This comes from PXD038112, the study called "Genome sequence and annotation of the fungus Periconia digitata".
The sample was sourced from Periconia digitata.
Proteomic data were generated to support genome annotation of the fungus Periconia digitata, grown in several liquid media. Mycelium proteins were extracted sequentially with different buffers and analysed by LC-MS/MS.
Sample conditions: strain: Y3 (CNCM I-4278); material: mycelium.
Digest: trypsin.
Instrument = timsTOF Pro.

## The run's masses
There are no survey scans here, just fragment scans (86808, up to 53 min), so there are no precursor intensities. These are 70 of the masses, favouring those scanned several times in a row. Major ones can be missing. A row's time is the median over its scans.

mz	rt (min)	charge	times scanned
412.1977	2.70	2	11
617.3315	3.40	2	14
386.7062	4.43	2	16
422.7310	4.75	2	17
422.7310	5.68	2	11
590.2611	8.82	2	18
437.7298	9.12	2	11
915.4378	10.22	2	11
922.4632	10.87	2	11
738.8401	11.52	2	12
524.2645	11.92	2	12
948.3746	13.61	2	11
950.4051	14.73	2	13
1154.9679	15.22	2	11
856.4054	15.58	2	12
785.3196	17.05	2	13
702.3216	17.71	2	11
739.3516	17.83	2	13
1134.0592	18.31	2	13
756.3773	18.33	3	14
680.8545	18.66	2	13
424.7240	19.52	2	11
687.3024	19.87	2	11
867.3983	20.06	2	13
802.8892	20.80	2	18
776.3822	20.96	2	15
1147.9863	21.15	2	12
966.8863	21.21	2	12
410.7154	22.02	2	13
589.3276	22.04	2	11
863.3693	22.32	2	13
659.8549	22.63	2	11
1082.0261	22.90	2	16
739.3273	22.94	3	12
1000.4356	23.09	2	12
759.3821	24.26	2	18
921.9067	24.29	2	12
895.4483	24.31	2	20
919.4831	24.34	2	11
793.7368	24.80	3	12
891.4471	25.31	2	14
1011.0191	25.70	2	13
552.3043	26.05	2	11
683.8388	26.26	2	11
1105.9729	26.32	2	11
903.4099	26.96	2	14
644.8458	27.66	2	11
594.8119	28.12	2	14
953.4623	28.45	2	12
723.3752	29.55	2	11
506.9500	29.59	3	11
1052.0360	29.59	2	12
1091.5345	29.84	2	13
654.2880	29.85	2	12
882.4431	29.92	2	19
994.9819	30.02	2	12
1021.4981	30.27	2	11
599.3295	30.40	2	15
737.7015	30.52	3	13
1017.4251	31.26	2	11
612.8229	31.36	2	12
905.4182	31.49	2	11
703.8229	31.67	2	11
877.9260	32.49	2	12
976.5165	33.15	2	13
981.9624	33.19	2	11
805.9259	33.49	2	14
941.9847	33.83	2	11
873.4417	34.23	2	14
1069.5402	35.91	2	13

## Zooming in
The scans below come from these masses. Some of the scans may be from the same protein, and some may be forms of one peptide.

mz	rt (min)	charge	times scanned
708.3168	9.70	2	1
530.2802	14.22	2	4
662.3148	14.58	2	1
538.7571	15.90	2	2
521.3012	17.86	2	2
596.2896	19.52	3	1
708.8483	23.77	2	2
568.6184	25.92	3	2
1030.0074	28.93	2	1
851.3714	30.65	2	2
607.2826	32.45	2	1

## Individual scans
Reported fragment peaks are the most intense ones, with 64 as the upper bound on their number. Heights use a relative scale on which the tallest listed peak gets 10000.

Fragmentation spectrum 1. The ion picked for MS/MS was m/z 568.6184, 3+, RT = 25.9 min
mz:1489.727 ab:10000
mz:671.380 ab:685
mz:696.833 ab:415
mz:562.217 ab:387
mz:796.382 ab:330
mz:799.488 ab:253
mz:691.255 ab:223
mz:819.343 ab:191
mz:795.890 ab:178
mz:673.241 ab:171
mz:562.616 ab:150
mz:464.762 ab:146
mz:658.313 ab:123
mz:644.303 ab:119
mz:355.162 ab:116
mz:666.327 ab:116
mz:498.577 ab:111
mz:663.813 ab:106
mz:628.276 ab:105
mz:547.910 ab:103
Assigned peaks: 671.380 [y6], 799.488 [y7 +K], 464.762 [y8++ +E], 696.833 [y12++], 1489.727 [y13 +P], 795.890 [y14++ +T], 562.616 [p-H2O+++], 691.255 [internal PGEYDE]
Suggested sequence: LTPGEYDEKPWALGK (prob. 90%)
Protein: GH16 domain-containing protein (PDIGIT_LOCUS10897, A0A9W4UMK5)

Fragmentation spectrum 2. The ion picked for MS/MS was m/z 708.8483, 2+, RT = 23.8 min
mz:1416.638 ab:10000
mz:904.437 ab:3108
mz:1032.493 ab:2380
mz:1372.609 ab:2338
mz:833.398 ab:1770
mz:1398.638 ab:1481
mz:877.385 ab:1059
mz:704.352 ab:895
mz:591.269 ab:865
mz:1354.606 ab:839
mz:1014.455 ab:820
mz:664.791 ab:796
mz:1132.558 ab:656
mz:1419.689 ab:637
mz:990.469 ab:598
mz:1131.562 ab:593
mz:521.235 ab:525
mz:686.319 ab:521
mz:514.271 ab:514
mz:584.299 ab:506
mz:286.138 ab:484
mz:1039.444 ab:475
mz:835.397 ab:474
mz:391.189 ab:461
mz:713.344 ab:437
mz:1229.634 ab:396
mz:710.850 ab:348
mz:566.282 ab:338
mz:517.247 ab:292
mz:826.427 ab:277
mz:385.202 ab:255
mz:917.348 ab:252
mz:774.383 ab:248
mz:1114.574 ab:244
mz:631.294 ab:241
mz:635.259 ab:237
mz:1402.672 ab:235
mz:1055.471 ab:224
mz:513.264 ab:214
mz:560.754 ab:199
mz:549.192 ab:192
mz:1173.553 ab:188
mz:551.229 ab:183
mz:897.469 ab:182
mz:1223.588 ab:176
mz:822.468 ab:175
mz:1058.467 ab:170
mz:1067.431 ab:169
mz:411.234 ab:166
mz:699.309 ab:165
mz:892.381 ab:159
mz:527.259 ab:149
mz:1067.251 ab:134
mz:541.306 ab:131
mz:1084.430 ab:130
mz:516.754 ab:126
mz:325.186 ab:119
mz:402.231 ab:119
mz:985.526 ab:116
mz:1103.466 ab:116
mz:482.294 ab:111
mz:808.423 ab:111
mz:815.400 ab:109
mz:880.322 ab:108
Assigned peaks: 391.189 [y3 +TDR], 591.269 [y5 +AE], 704.352 [y6 +L], 833.398 [y7 +E], 904.437 [y8 +A], 1032.493 [y9 +Q], 516.754 [y9++], 1131.562 [y10 +V], 566.282 [y10++], 286.138 [b3 +ADV], 385.202 [b4 +V], 513.264 [b5 +Q], 584.299 [b6 +A], 713.344 [b7 +E], 826.427 [b8 +L], 897.469 [b9 +A], 808.423 [b8-H2O], 1132.558 [y10 isotope]
Suggested sequence: ADVVQAELAETDR (prob. 99%)
Protein: Uncharacterized protein (PDIGIT_LOCUS15617, A0A9W4XVJ0)

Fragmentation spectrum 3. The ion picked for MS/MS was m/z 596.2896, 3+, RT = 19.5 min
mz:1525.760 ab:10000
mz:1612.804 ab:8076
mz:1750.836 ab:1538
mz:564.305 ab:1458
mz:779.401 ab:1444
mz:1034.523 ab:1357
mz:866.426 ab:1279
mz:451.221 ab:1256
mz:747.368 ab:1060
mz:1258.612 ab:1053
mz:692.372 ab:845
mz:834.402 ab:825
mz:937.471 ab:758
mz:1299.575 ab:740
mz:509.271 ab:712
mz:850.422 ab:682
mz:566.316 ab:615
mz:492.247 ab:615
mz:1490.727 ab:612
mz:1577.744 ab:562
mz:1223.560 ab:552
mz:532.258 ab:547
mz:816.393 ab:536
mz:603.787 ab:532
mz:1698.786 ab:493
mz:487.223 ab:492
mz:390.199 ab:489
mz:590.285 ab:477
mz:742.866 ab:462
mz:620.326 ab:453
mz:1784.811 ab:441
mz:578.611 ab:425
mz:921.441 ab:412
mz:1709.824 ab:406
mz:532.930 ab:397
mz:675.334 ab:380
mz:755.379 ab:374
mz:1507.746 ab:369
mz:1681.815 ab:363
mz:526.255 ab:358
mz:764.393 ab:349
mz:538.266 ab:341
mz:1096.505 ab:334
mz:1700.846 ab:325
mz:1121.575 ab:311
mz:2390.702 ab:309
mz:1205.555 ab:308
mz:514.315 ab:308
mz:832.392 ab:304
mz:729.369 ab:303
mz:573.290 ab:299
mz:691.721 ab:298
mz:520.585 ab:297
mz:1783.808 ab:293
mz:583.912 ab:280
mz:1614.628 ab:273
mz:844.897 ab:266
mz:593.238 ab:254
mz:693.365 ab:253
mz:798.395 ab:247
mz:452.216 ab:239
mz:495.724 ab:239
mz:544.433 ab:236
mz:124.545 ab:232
Assigned peaks: 451.221 [y3 +FER], 564.305 [y4 +I], 692.372 [y5 +Q], 779.401 [y6 +S], 390.199 [y6++], 866.426 [y7 +S], 937.471 [y8 +A], 1034.523 [y9 +P], 1121.575 [y10 +S], 1258.612 [y11 +H], 1525.760 [y14 +PGL], 1612.804 [y15 +S], 921.441 [b10], 1223.560 [b13 +SSQ], 675.334 [y5-NH3], 1507.746 [y14-H2O], 798.395 [y15-NH3++], 1681.815 [y16-H2O], 832.392 [b9-H2O], 452.216 [b10-H2O++], 1205.555 [b13-H2O], 590.285 [p-H2O+++]
Suggested sequence: SSSPGLHSPASSQIFER (prob. 99%)
Protein: Uncharacterized protein (PDIGIT_LOCUS15617, A0A9W4XVJ0)

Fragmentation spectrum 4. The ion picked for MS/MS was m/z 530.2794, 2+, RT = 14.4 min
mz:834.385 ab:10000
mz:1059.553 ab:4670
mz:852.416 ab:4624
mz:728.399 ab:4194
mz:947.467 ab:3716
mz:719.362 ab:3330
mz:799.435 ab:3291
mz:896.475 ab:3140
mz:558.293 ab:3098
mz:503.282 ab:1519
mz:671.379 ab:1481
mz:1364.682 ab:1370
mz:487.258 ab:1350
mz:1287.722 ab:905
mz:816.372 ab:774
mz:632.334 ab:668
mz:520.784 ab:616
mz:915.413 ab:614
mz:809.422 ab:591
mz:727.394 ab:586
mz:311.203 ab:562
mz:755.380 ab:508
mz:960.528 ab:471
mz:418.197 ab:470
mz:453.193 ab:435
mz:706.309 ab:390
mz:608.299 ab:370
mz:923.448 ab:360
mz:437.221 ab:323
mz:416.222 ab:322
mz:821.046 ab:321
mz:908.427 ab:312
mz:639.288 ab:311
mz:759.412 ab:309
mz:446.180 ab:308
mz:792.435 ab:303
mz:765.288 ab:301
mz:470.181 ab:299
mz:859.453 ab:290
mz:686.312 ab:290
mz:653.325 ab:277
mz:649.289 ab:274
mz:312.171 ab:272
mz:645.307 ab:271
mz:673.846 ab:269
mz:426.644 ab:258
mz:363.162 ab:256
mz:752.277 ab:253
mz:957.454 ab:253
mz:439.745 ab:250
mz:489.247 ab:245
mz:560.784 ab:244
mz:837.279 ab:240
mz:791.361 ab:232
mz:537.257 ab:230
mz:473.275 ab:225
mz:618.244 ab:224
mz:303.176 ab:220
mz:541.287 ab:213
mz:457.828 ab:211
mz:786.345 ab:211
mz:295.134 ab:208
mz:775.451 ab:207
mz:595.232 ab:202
Assigned peaks: 416.222 [y4], 487.258 [y5 +A], 558.293 [y6 +A], 671.379 [y7 +I], 728.399 [y8 +G], 799.435 [y9 +A], 439.745 [y10-H2O++], 1059.553 [p]
Suggested sequence: YPAGIAASPGR (prob. 99%)
Protein: Uncharacterized protein (PDIGIT_LOCUS15617, A0A9W4XVJ0)

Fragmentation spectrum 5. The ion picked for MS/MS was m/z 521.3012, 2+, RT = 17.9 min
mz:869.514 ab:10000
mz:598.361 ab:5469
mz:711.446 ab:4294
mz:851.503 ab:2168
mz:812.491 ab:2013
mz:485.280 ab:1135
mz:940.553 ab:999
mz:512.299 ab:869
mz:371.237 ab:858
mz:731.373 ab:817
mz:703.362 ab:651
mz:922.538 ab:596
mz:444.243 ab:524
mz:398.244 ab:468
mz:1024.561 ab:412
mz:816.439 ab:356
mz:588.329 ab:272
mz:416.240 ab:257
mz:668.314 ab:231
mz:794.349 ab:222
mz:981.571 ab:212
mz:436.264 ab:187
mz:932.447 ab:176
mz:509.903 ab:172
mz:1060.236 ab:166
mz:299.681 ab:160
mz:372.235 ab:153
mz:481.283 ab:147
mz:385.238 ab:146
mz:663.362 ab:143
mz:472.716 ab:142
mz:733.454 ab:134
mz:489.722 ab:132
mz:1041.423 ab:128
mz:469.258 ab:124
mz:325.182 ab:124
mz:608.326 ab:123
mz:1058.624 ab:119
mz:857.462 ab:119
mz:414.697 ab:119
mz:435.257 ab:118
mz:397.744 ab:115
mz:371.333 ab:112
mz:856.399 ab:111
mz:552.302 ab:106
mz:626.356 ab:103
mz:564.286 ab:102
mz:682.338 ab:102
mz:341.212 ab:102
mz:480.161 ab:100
Assigned peaks: 371.237 [y3 +PVR], 485.280 [y4 +N], 598.361 [y5 +I], 299.681 [y5++], 711.446 [y6 +I], 812.491 [y7 +T], 869.514 [y8 +G], 435.257 [y8++], 940.553 [y9 +A], 444.243 [b5], 397.744 [y7-H2O++], 851.503 [y8-H2O], 922.538 [y9-H2O], 512.299 [p-H2O++], 325.182 [internal INP]
Suggested sequence: TAGTIINPVR (prob. 99%)
Protein: GH16 domain-containing protein (PDIGIT_LOCUS10897, A0A9W4UMK5)

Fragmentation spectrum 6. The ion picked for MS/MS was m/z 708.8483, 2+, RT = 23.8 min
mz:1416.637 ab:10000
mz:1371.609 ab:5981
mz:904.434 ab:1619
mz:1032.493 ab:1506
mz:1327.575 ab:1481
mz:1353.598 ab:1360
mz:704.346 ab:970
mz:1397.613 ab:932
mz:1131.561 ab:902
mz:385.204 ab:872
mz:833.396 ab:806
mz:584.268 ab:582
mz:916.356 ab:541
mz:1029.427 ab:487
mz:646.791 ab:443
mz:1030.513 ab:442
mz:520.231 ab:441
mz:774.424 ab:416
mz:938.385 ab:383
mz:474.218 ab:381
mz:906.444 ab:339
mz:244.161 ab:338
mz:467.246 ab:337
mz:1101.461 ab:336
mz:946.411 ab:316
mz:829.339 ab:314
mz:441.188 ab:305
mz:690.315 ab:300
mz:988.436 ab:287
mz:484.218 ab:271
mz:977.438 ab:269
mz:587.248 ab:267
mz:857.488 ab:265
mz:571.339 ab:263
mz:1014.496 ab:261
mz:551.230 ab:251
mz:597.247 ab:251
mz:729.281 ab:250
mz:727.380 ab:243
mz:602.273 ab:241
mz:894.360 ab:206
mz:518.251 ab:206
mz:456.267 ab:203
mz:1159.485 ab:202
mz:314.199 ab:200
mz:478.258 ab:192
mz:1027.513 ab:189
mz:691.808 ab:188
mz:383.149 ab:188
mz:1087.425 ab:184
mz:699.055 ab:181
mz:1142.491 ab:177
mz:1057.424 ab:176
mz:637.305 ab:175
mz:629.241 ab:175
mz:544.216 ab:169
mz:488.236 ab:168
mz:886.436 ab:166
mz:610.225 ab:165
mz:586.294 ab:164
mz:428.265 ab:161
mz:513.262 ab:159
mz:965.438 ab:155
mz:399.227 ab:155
Same precursor as scan 2 and at about the same time. Recurring here: scan 2's b4, b5, y6, y7, y8, y9 and y10.
Assigned peaks: 520.231 [y4], 704.346 [y6 +LA], 833.396 [y7 +E], 904.434 [y8 +A], 1032.493 [y9 +Q], 1131.561 [y10 +V], 385.204 [b4], 513.262 [b5 +Q], 886.436 [y8-H2O], 1014.496 [y9-H2O]
Suggested sequence: ADVVQAELAETDR (prob. 99%)
Protein: Uncharacterized protein (PDIGIT_LOCUS15617, A0A9W4XVJ0)

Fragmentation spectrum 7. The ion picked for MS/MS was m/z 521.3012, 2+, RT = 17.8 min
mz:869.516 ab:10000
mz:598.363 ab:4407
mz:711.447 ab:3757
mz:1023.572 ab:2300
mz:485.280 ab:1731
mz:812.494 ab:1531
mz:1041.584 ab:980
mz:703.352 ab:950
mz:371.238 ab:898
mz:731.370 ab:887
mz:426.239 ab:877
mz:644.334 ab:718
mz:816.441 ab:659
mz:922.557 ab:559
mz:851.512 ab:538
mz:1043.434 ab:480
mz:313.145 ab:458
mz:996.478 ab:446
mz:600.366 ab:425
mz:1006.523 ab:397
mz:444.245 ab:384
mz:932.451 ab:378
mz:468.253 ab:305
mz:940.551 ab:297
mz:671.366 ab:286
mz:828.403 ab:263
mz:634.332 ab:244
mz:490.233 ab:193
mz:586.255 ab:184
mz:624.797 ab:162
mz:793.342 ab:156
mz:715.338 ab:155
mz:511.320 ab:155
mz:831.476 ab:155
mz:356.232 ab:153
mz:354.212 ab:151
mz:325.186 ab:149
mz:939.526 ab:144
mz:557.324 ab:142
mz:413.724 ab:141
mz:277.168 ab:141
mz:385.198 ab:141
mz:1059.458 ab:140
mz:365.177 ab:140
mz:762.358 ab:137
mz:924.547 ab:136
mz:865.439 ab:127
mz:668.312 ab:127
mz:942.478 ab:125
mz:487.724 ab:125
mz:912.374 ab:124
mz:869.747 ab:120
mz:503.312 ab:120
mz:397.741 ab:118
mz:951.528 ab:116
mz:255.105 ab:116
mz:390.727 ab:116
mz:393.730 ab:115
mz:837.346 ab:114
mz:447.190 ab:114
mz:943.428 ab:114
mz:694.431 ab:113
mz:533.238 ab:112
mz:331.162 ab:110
Same precursor as scan 5 and at about the same time. Recurring here: scan 5's b5, y3, y4, y5, y6, y7, y8 and y9.
Assigned peaks: 371.238 [y3 +PVR], 485.280 [y4 +N], 598.363 [y5 +I], 711.447 [y6 +I], 812.494 [y7 +T], 869.516 [y8 +G], 940.551 [y9 +A], 331.162 [b4], 444.245 [b5 +I], 557.324 [b6 +I], 671.366 [b7 +N], 354.212 [y3-NH3], 468.253 [y4-NH3], 397.741 [y7-H2O++], 851.512 [y8-H2O], 313.145 [b4-H2O], 325.186 [internal INP]
Suggested sequence: TAGTIINPVR (prob. 99%)
Protein: GH16 domain-containing protein (PDIGIT_LOCUS10897, A0A9W4UMK5)

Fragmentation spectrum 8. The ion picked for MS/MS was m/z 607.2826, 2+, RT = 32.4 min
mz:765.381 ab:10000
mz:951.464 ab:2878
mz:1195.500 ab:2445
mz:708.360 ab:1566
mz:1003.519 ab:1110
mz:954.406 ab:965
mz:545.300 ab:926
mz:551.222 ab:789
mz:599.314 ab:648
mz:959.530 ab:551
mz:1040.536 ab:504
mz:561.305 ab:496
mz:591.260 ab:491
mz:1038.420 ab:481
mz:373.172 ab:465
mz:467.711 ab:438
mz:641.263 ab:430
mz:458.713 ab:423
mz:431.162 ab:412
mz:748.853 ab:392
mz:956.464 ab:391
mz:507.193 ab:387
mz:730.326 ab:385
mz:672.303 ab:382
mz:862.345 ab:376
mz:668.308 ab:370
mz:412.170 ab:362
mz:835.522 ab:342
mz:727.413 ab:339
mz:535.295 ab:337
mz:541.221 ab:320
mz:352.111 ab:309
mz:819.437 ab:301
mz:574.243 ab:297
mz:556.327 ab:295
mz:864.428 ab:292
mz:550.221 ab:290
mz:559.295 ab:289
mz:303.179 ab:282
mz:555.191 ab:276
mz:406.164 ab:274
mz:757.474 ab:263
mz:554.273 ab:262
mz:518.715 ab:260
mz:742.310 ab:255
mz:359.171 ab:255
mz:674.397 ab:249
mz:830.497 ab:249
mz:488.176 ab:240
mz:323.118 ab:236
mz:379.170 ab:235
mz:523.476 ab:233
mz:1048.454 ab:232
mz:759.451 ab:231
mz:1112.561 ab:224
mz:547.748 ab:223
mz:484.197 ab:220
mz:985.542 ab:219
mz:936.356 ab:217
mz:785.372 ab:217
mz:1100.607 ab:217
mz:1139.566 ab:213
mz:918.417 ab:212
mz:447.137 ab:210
Assigned peaks: 303.179 [y2 +QR], 545.300 [y4 +EI], 708.360 [y5 +Y], 765.381 [y6 +G], 951.464 [y7 +W], 431.162 [b3-H2O]
Suggested sequence: DFWGYEIQR (prob. 99%)
Protein: GH16 domain-containing protein (PDIGIT_LOCUS10897, A0A9W4UMK5)

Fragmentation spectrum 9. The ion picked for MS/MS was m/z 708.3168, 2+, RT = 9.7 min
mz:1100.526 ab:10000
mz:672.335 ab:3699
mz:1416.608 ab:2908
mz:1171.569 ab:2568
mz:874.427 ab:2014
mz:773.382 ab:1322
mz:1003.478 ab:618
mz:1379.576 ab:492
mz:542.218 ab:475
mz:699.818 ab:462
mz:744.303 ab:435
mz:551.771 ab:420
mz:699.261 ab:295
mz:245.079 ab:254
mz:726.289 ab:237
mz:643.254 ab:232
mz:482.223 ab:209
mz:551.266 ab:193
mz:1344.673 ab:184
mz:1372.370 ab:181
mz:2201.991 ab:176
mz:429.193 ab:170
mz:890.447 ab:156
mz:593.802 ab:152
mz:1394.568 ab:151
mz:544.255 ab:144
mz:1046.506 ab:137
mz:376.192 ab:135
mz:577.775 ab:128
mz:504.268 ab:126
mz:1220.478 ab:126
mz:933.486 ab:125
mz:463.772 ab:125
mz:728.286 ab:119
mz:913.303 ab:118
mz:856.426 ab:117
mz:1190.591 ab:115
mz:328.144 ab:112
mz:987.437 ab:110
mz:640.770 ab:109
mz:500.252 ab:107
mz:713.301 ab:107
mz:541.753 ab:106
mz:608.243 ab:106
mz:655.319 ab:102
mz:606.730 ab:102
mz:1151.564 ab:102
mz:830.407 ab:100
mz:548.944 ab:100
Assigned peaks: 376.192 [y3 +SNR], 672.335 [y6 +PAQ], 773.382 [y7 +T], 874.427 [y8 +T], 1003.478 [y9 +E], 1100.526 [y10 +P], 1171.569 [y11 +A], 245.079 [b2 +DE], 542.218 [b5 +APE], 643.254 [b6 +T], 744.303 [b7 +T], 655.319 [y6-NH3], 856.426 [y8-H2O], 577.775 [y11-NH3++], 726.289 [b7-H2O], 699.818 [p-NH3++], 429.193 [internal PETT]
Suggested sequence: DEAPETTPAQSNR (prob. 99%)
Protein: Uncharacterized protein (PDIGIT_LOCUS15617, A0A9W4XVJ0)

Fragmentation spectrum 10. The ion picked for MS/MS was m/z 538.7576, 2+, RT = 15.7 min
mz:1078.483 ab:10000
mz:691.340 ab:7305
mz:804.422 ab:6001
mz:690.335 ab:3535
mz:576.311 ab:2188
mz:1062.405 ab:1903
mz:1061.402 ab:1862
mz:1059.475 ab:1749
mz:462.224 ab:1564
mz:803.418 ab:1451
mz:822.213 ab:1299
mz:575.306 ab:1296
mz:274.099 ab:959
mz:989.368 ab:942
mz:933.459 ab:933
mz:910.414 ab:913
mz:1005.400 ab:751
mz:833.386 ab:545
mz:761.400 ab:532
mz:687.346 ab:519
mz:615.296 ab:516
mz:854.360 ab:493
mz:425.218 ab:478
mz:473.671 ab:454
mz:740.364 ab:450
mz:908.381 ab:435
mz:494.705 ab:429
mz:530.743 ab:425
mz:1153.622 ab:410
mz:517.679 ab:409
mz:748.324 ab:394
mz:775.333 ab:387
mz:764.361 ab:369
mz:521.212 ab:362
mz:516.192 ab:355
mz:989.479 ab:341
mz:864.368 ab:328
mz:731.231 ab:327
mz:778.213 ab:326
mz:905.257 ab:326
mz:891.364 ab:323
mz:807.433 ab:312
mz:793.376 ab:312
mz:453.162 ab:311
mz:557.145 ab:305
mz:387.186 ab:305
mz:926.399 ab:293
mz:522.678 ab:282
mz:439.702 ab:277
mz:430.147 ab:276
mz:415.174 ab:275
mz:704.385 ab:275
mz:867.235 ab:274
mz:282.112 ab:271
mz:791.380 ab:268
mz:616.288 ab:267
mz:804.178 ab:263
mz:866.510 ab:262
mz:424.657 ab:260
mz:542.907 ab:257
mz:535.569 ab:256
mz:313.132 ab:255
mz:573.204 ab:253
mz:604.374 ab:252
Assigned peaks: 462.224 [y4], 575.306 [y5 +I], 690.335 [y6 +D], 803.418 [y7 +I], 989.479 [y9 +GE], 274.099 [b3 +SGE], 387.186 [b4 +I], 615.296 [b6 +DI]
Suggested sequence: SGEIDIAESR (prob. 99%)
Protein: GH16 domain-containing protein (PDIGIT_LOCUS10897, A0A9W4UMK5)

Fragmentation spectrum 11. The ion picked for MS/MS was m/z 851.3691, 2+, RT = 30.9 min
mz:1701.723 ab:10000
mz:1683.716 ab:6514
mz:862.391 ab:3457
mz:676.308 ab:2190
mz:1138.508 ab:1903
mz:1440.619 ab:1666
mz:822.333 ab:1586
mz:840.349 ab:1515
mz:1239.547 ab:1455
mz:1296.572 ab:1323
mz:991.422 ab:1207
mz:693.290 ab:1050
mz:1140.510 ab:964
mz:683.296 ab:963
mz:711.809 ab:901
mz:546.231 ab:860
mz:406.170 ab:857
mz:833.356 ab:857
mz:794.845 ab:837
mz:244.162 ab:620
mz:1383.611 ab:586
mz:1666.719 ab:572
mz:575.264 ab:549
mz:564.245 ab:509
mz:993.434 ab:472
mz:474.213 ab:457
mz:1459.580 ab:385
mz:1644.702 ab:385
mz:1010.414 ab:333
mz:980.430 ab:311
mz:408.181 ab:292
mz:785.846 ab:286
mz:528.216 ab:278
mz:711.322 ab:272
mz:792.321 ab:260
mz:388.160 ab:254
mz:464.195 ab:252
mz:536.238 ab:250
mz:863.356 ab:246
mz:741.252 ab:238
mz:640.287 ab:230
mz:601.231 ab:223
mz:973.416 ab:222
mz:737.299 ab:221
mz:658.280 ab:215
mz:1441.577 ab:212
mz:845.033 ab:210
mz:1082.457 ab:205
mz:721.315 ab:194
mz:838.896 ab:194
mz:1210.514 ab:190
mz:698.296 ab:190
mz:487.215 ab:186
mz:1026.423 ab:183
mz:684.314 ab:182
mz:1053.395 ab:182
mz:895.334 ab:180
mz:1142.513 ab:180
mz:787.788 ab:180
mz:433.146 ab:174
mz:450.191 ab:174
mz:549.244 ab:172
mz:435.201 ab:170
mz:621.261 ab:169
Assigned peaks: 244.162 [y2 +PK], 474.213 [y4 +DD], 575.264 [y5 +T], 676.308 [y6 +T], 862.391 [y7 +W], 991.422 [y8 +E], 1138.508 [y9 +F], 1239.547 [y10 +T], 1296.572 [y11 +G], 1383.611 [y12 +S], 1440.619 [y13 +G], 1644.702 [y15 +GF], 406.170 [b5], 564.245 [b7 +GT], 711.322 [b8 +F], 840.349 [b9 +E], 1026.423 [b10 +W], 973.416 [y8-H2O], 487.215 [y8-H2O++], 640.287 [y11-NH3++], 683.296 [y12-H2O++], 711.809 [y13-H2O++], 785.846 [y14-NH3++], 388.160 [b5-H2O], 546.231 [b7-H2O], 693.290 [b8-H2O], 822.333 [b9-H2O], 1210.514 [b12-H2O], 1701.723 [p]
Suggested sequence: GGFGSGTFEWTTDDPK (prob. 99%)
Protein: GH16 domain-containing protein (PDIGIT_LOCUS10897, A0A9W4UMK5)

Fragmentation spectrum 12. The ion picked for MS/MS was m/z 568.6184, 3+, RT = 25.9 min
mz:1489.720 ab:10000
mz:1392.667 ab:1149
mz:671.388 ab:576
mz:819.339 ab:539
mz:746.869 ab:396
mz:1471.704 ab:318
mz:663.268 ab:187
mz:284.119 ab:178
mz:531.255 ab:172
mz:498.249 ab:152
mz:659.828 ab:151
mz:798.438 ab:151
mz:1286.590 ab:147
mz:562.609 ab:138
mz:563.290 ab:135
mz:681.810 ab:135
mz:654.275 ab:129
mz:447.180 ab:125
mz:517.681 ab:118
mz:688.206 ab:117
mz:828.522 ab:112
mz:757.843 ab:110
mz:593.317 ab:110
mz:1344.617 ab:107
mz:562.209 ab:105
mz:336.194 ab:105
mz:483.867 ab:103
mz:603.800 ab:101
Assigned peaks: 671.388 [y6], 336.194 [y6++], 603.800 [y10++], 1392.667 [y12 +GE], 1489.720 [y13 +P], 498.249 [b5], 1471.704 [y13-H2O], 562.609 [p-H2O+++], 284.119 [internal PGE], 447.180 [internal PGEY], 562.209 [internal PGEYD]
Suggested sequence: LTPGEYDEKPWALGK (prob. 90%)
Protein: GH16 domain-containing protein (PDIGIT_LOCUS10897, A0A9W4UMK5)

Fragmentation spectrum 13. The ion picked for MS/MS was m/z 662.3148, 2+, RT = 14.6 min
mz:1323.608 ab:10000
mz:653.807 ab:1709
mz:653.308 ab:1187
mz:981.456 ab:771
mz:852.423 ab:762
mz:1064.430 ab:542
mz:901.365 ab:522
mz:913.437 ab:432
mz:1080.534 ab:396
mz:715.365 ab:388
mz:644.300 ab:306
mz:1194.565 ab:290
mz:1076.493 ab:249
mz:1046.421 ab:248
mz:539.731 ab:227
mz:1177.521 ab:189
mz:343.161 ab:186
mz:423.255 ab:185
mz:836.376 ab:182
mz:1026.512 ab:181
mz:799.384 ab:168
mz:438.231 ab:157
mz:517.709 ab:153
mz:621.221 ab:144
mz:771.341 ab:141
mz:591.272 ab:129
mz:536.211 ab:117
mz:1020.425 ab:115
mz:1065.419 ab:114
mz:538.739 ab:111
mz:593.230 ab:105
Assigned peaks: 423.255 [y3 +YLK], 715.365 [y5 +YE], 852.423 [y6 +H], 981.456 [y7 +E], 1080.534 [y8 +V], 1194.565 [y9 +N], 343.161 [b3 +ENV], 901.365 [b7], 1064.430 [b8 +Y], 1177.521 [b9 +L], 1046.421 [b8-H2O], 653.308 [p-H2O++], 653.807 [p-NH3++], 593.230 [internal HYEY]
Suggested sequence: ENVEHYEYLK (prob. 99%)
Protein: P-loop containing nucleoside triphosphate hydrolase protein (PDIGIT_LOCUS9473, A0A9W4UI43)

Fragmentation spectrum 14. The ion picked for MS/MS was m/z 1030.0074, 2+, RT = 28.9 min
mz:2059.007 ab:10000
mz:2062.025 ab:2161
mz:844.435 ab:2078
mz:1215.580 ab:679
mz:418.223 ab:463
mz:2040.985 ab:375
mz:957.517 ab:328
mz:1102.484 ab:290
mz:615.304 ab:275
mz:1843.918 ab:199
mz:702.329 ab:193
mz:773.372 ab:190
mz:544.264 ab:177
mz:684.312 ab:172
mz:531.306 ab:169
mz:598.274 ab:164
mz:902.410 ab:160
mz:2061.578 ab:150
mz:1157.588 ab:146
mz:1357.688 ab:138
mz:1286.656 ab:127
Assigned peaks: 418.223 [y4], 531.306 [y5 +L], 844.435 [y8 +PTD], 957.517 [y9 +L], 1157.588 [y11 +EA], 1286.656 [y12 +E], 1357.688 [y13 +A], 1843.918 [y19], 544.264 [b6], 615.304 [b7 +A], 702.329 [b8 +S], 773.372 [b9 +A], 902.410 [b10 +E], 1102.484 [b12 +EA], 1215.580 [b13 +L], 598.274 [b7-NH3], 684.312 [b8-H2O], 2059.007 [p]
Suggested sequence: SQSLGAASAEEALPTDLPSSK (prob. 99%)
Protein: Uncharacterized protein (PDIGIT_LOCUS15617, A0A9W4XVJ0)

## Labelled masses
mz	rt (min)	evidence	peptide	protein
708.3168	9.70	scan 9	DEAPETTPAQSNR	Uncharacterized protein (A0A9W4XVJ0)
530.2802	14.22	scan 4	YPAGIAASPGR	Uncharacterized protein (A0A9W4XVJ0)
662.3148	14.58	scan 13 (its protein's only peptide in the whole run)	ENVEHYEYLK	P-loop containing nucleoside triphosphate hydrolase protein (A0A9W4UI43) (rests on one peptide)
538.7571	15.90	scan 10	SGEIDIAESR	GH16 domain-containing protein (A0A9W4UMK5)
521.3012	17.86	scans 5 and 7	TAGTIINPVR	GH16 domain-containing protein (A0A9W4UMK5)
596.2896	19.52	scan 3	SSSPGLHSPASSQIFER	Uncharacterized protein (A0A9W4XVJ0)
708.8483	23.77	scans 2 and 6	ADVVQAELAETDR	Uncharacterized protein (A0A9W4XVJ0)
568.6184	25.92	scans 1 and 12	LTPGEYDEKPWALGK	GH16 domain-containing protein (A0A9W4UMK5)
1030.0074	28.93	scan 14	SQSLGAASAEEALPTDLPSSK	Uncharacterized protein (A0A9W4XVJ0)
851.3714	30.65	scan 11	GGFGSGTFEWTTDDPK	GH16 domain-containing protein (A0A9W4UMK5)
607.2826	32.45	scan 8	DFWGYEIQR	GH16 domain-containing protein (A0A9W4UMK5)

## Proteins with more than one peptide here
- Scans 1, 5, 7, 8, 10, 11 and 12: 5 peptides of GH16 domain-containing protein (PDIGIT_LOCUS10897, A0A9W4UMK5). These scans cover residues 66-80, 132-156, 212-221 and 269-278 of its 459 residues.
- Scans 2, 3, 4, 6, 9 and 14: 5 peptides of Uncharacterized protein (PDIGIT_LOCUS15617, A0A9W4XVJ0). These scans cover residues 38-50, 82-92, 96-112, 221-233 and 320-340 of its 340 residues.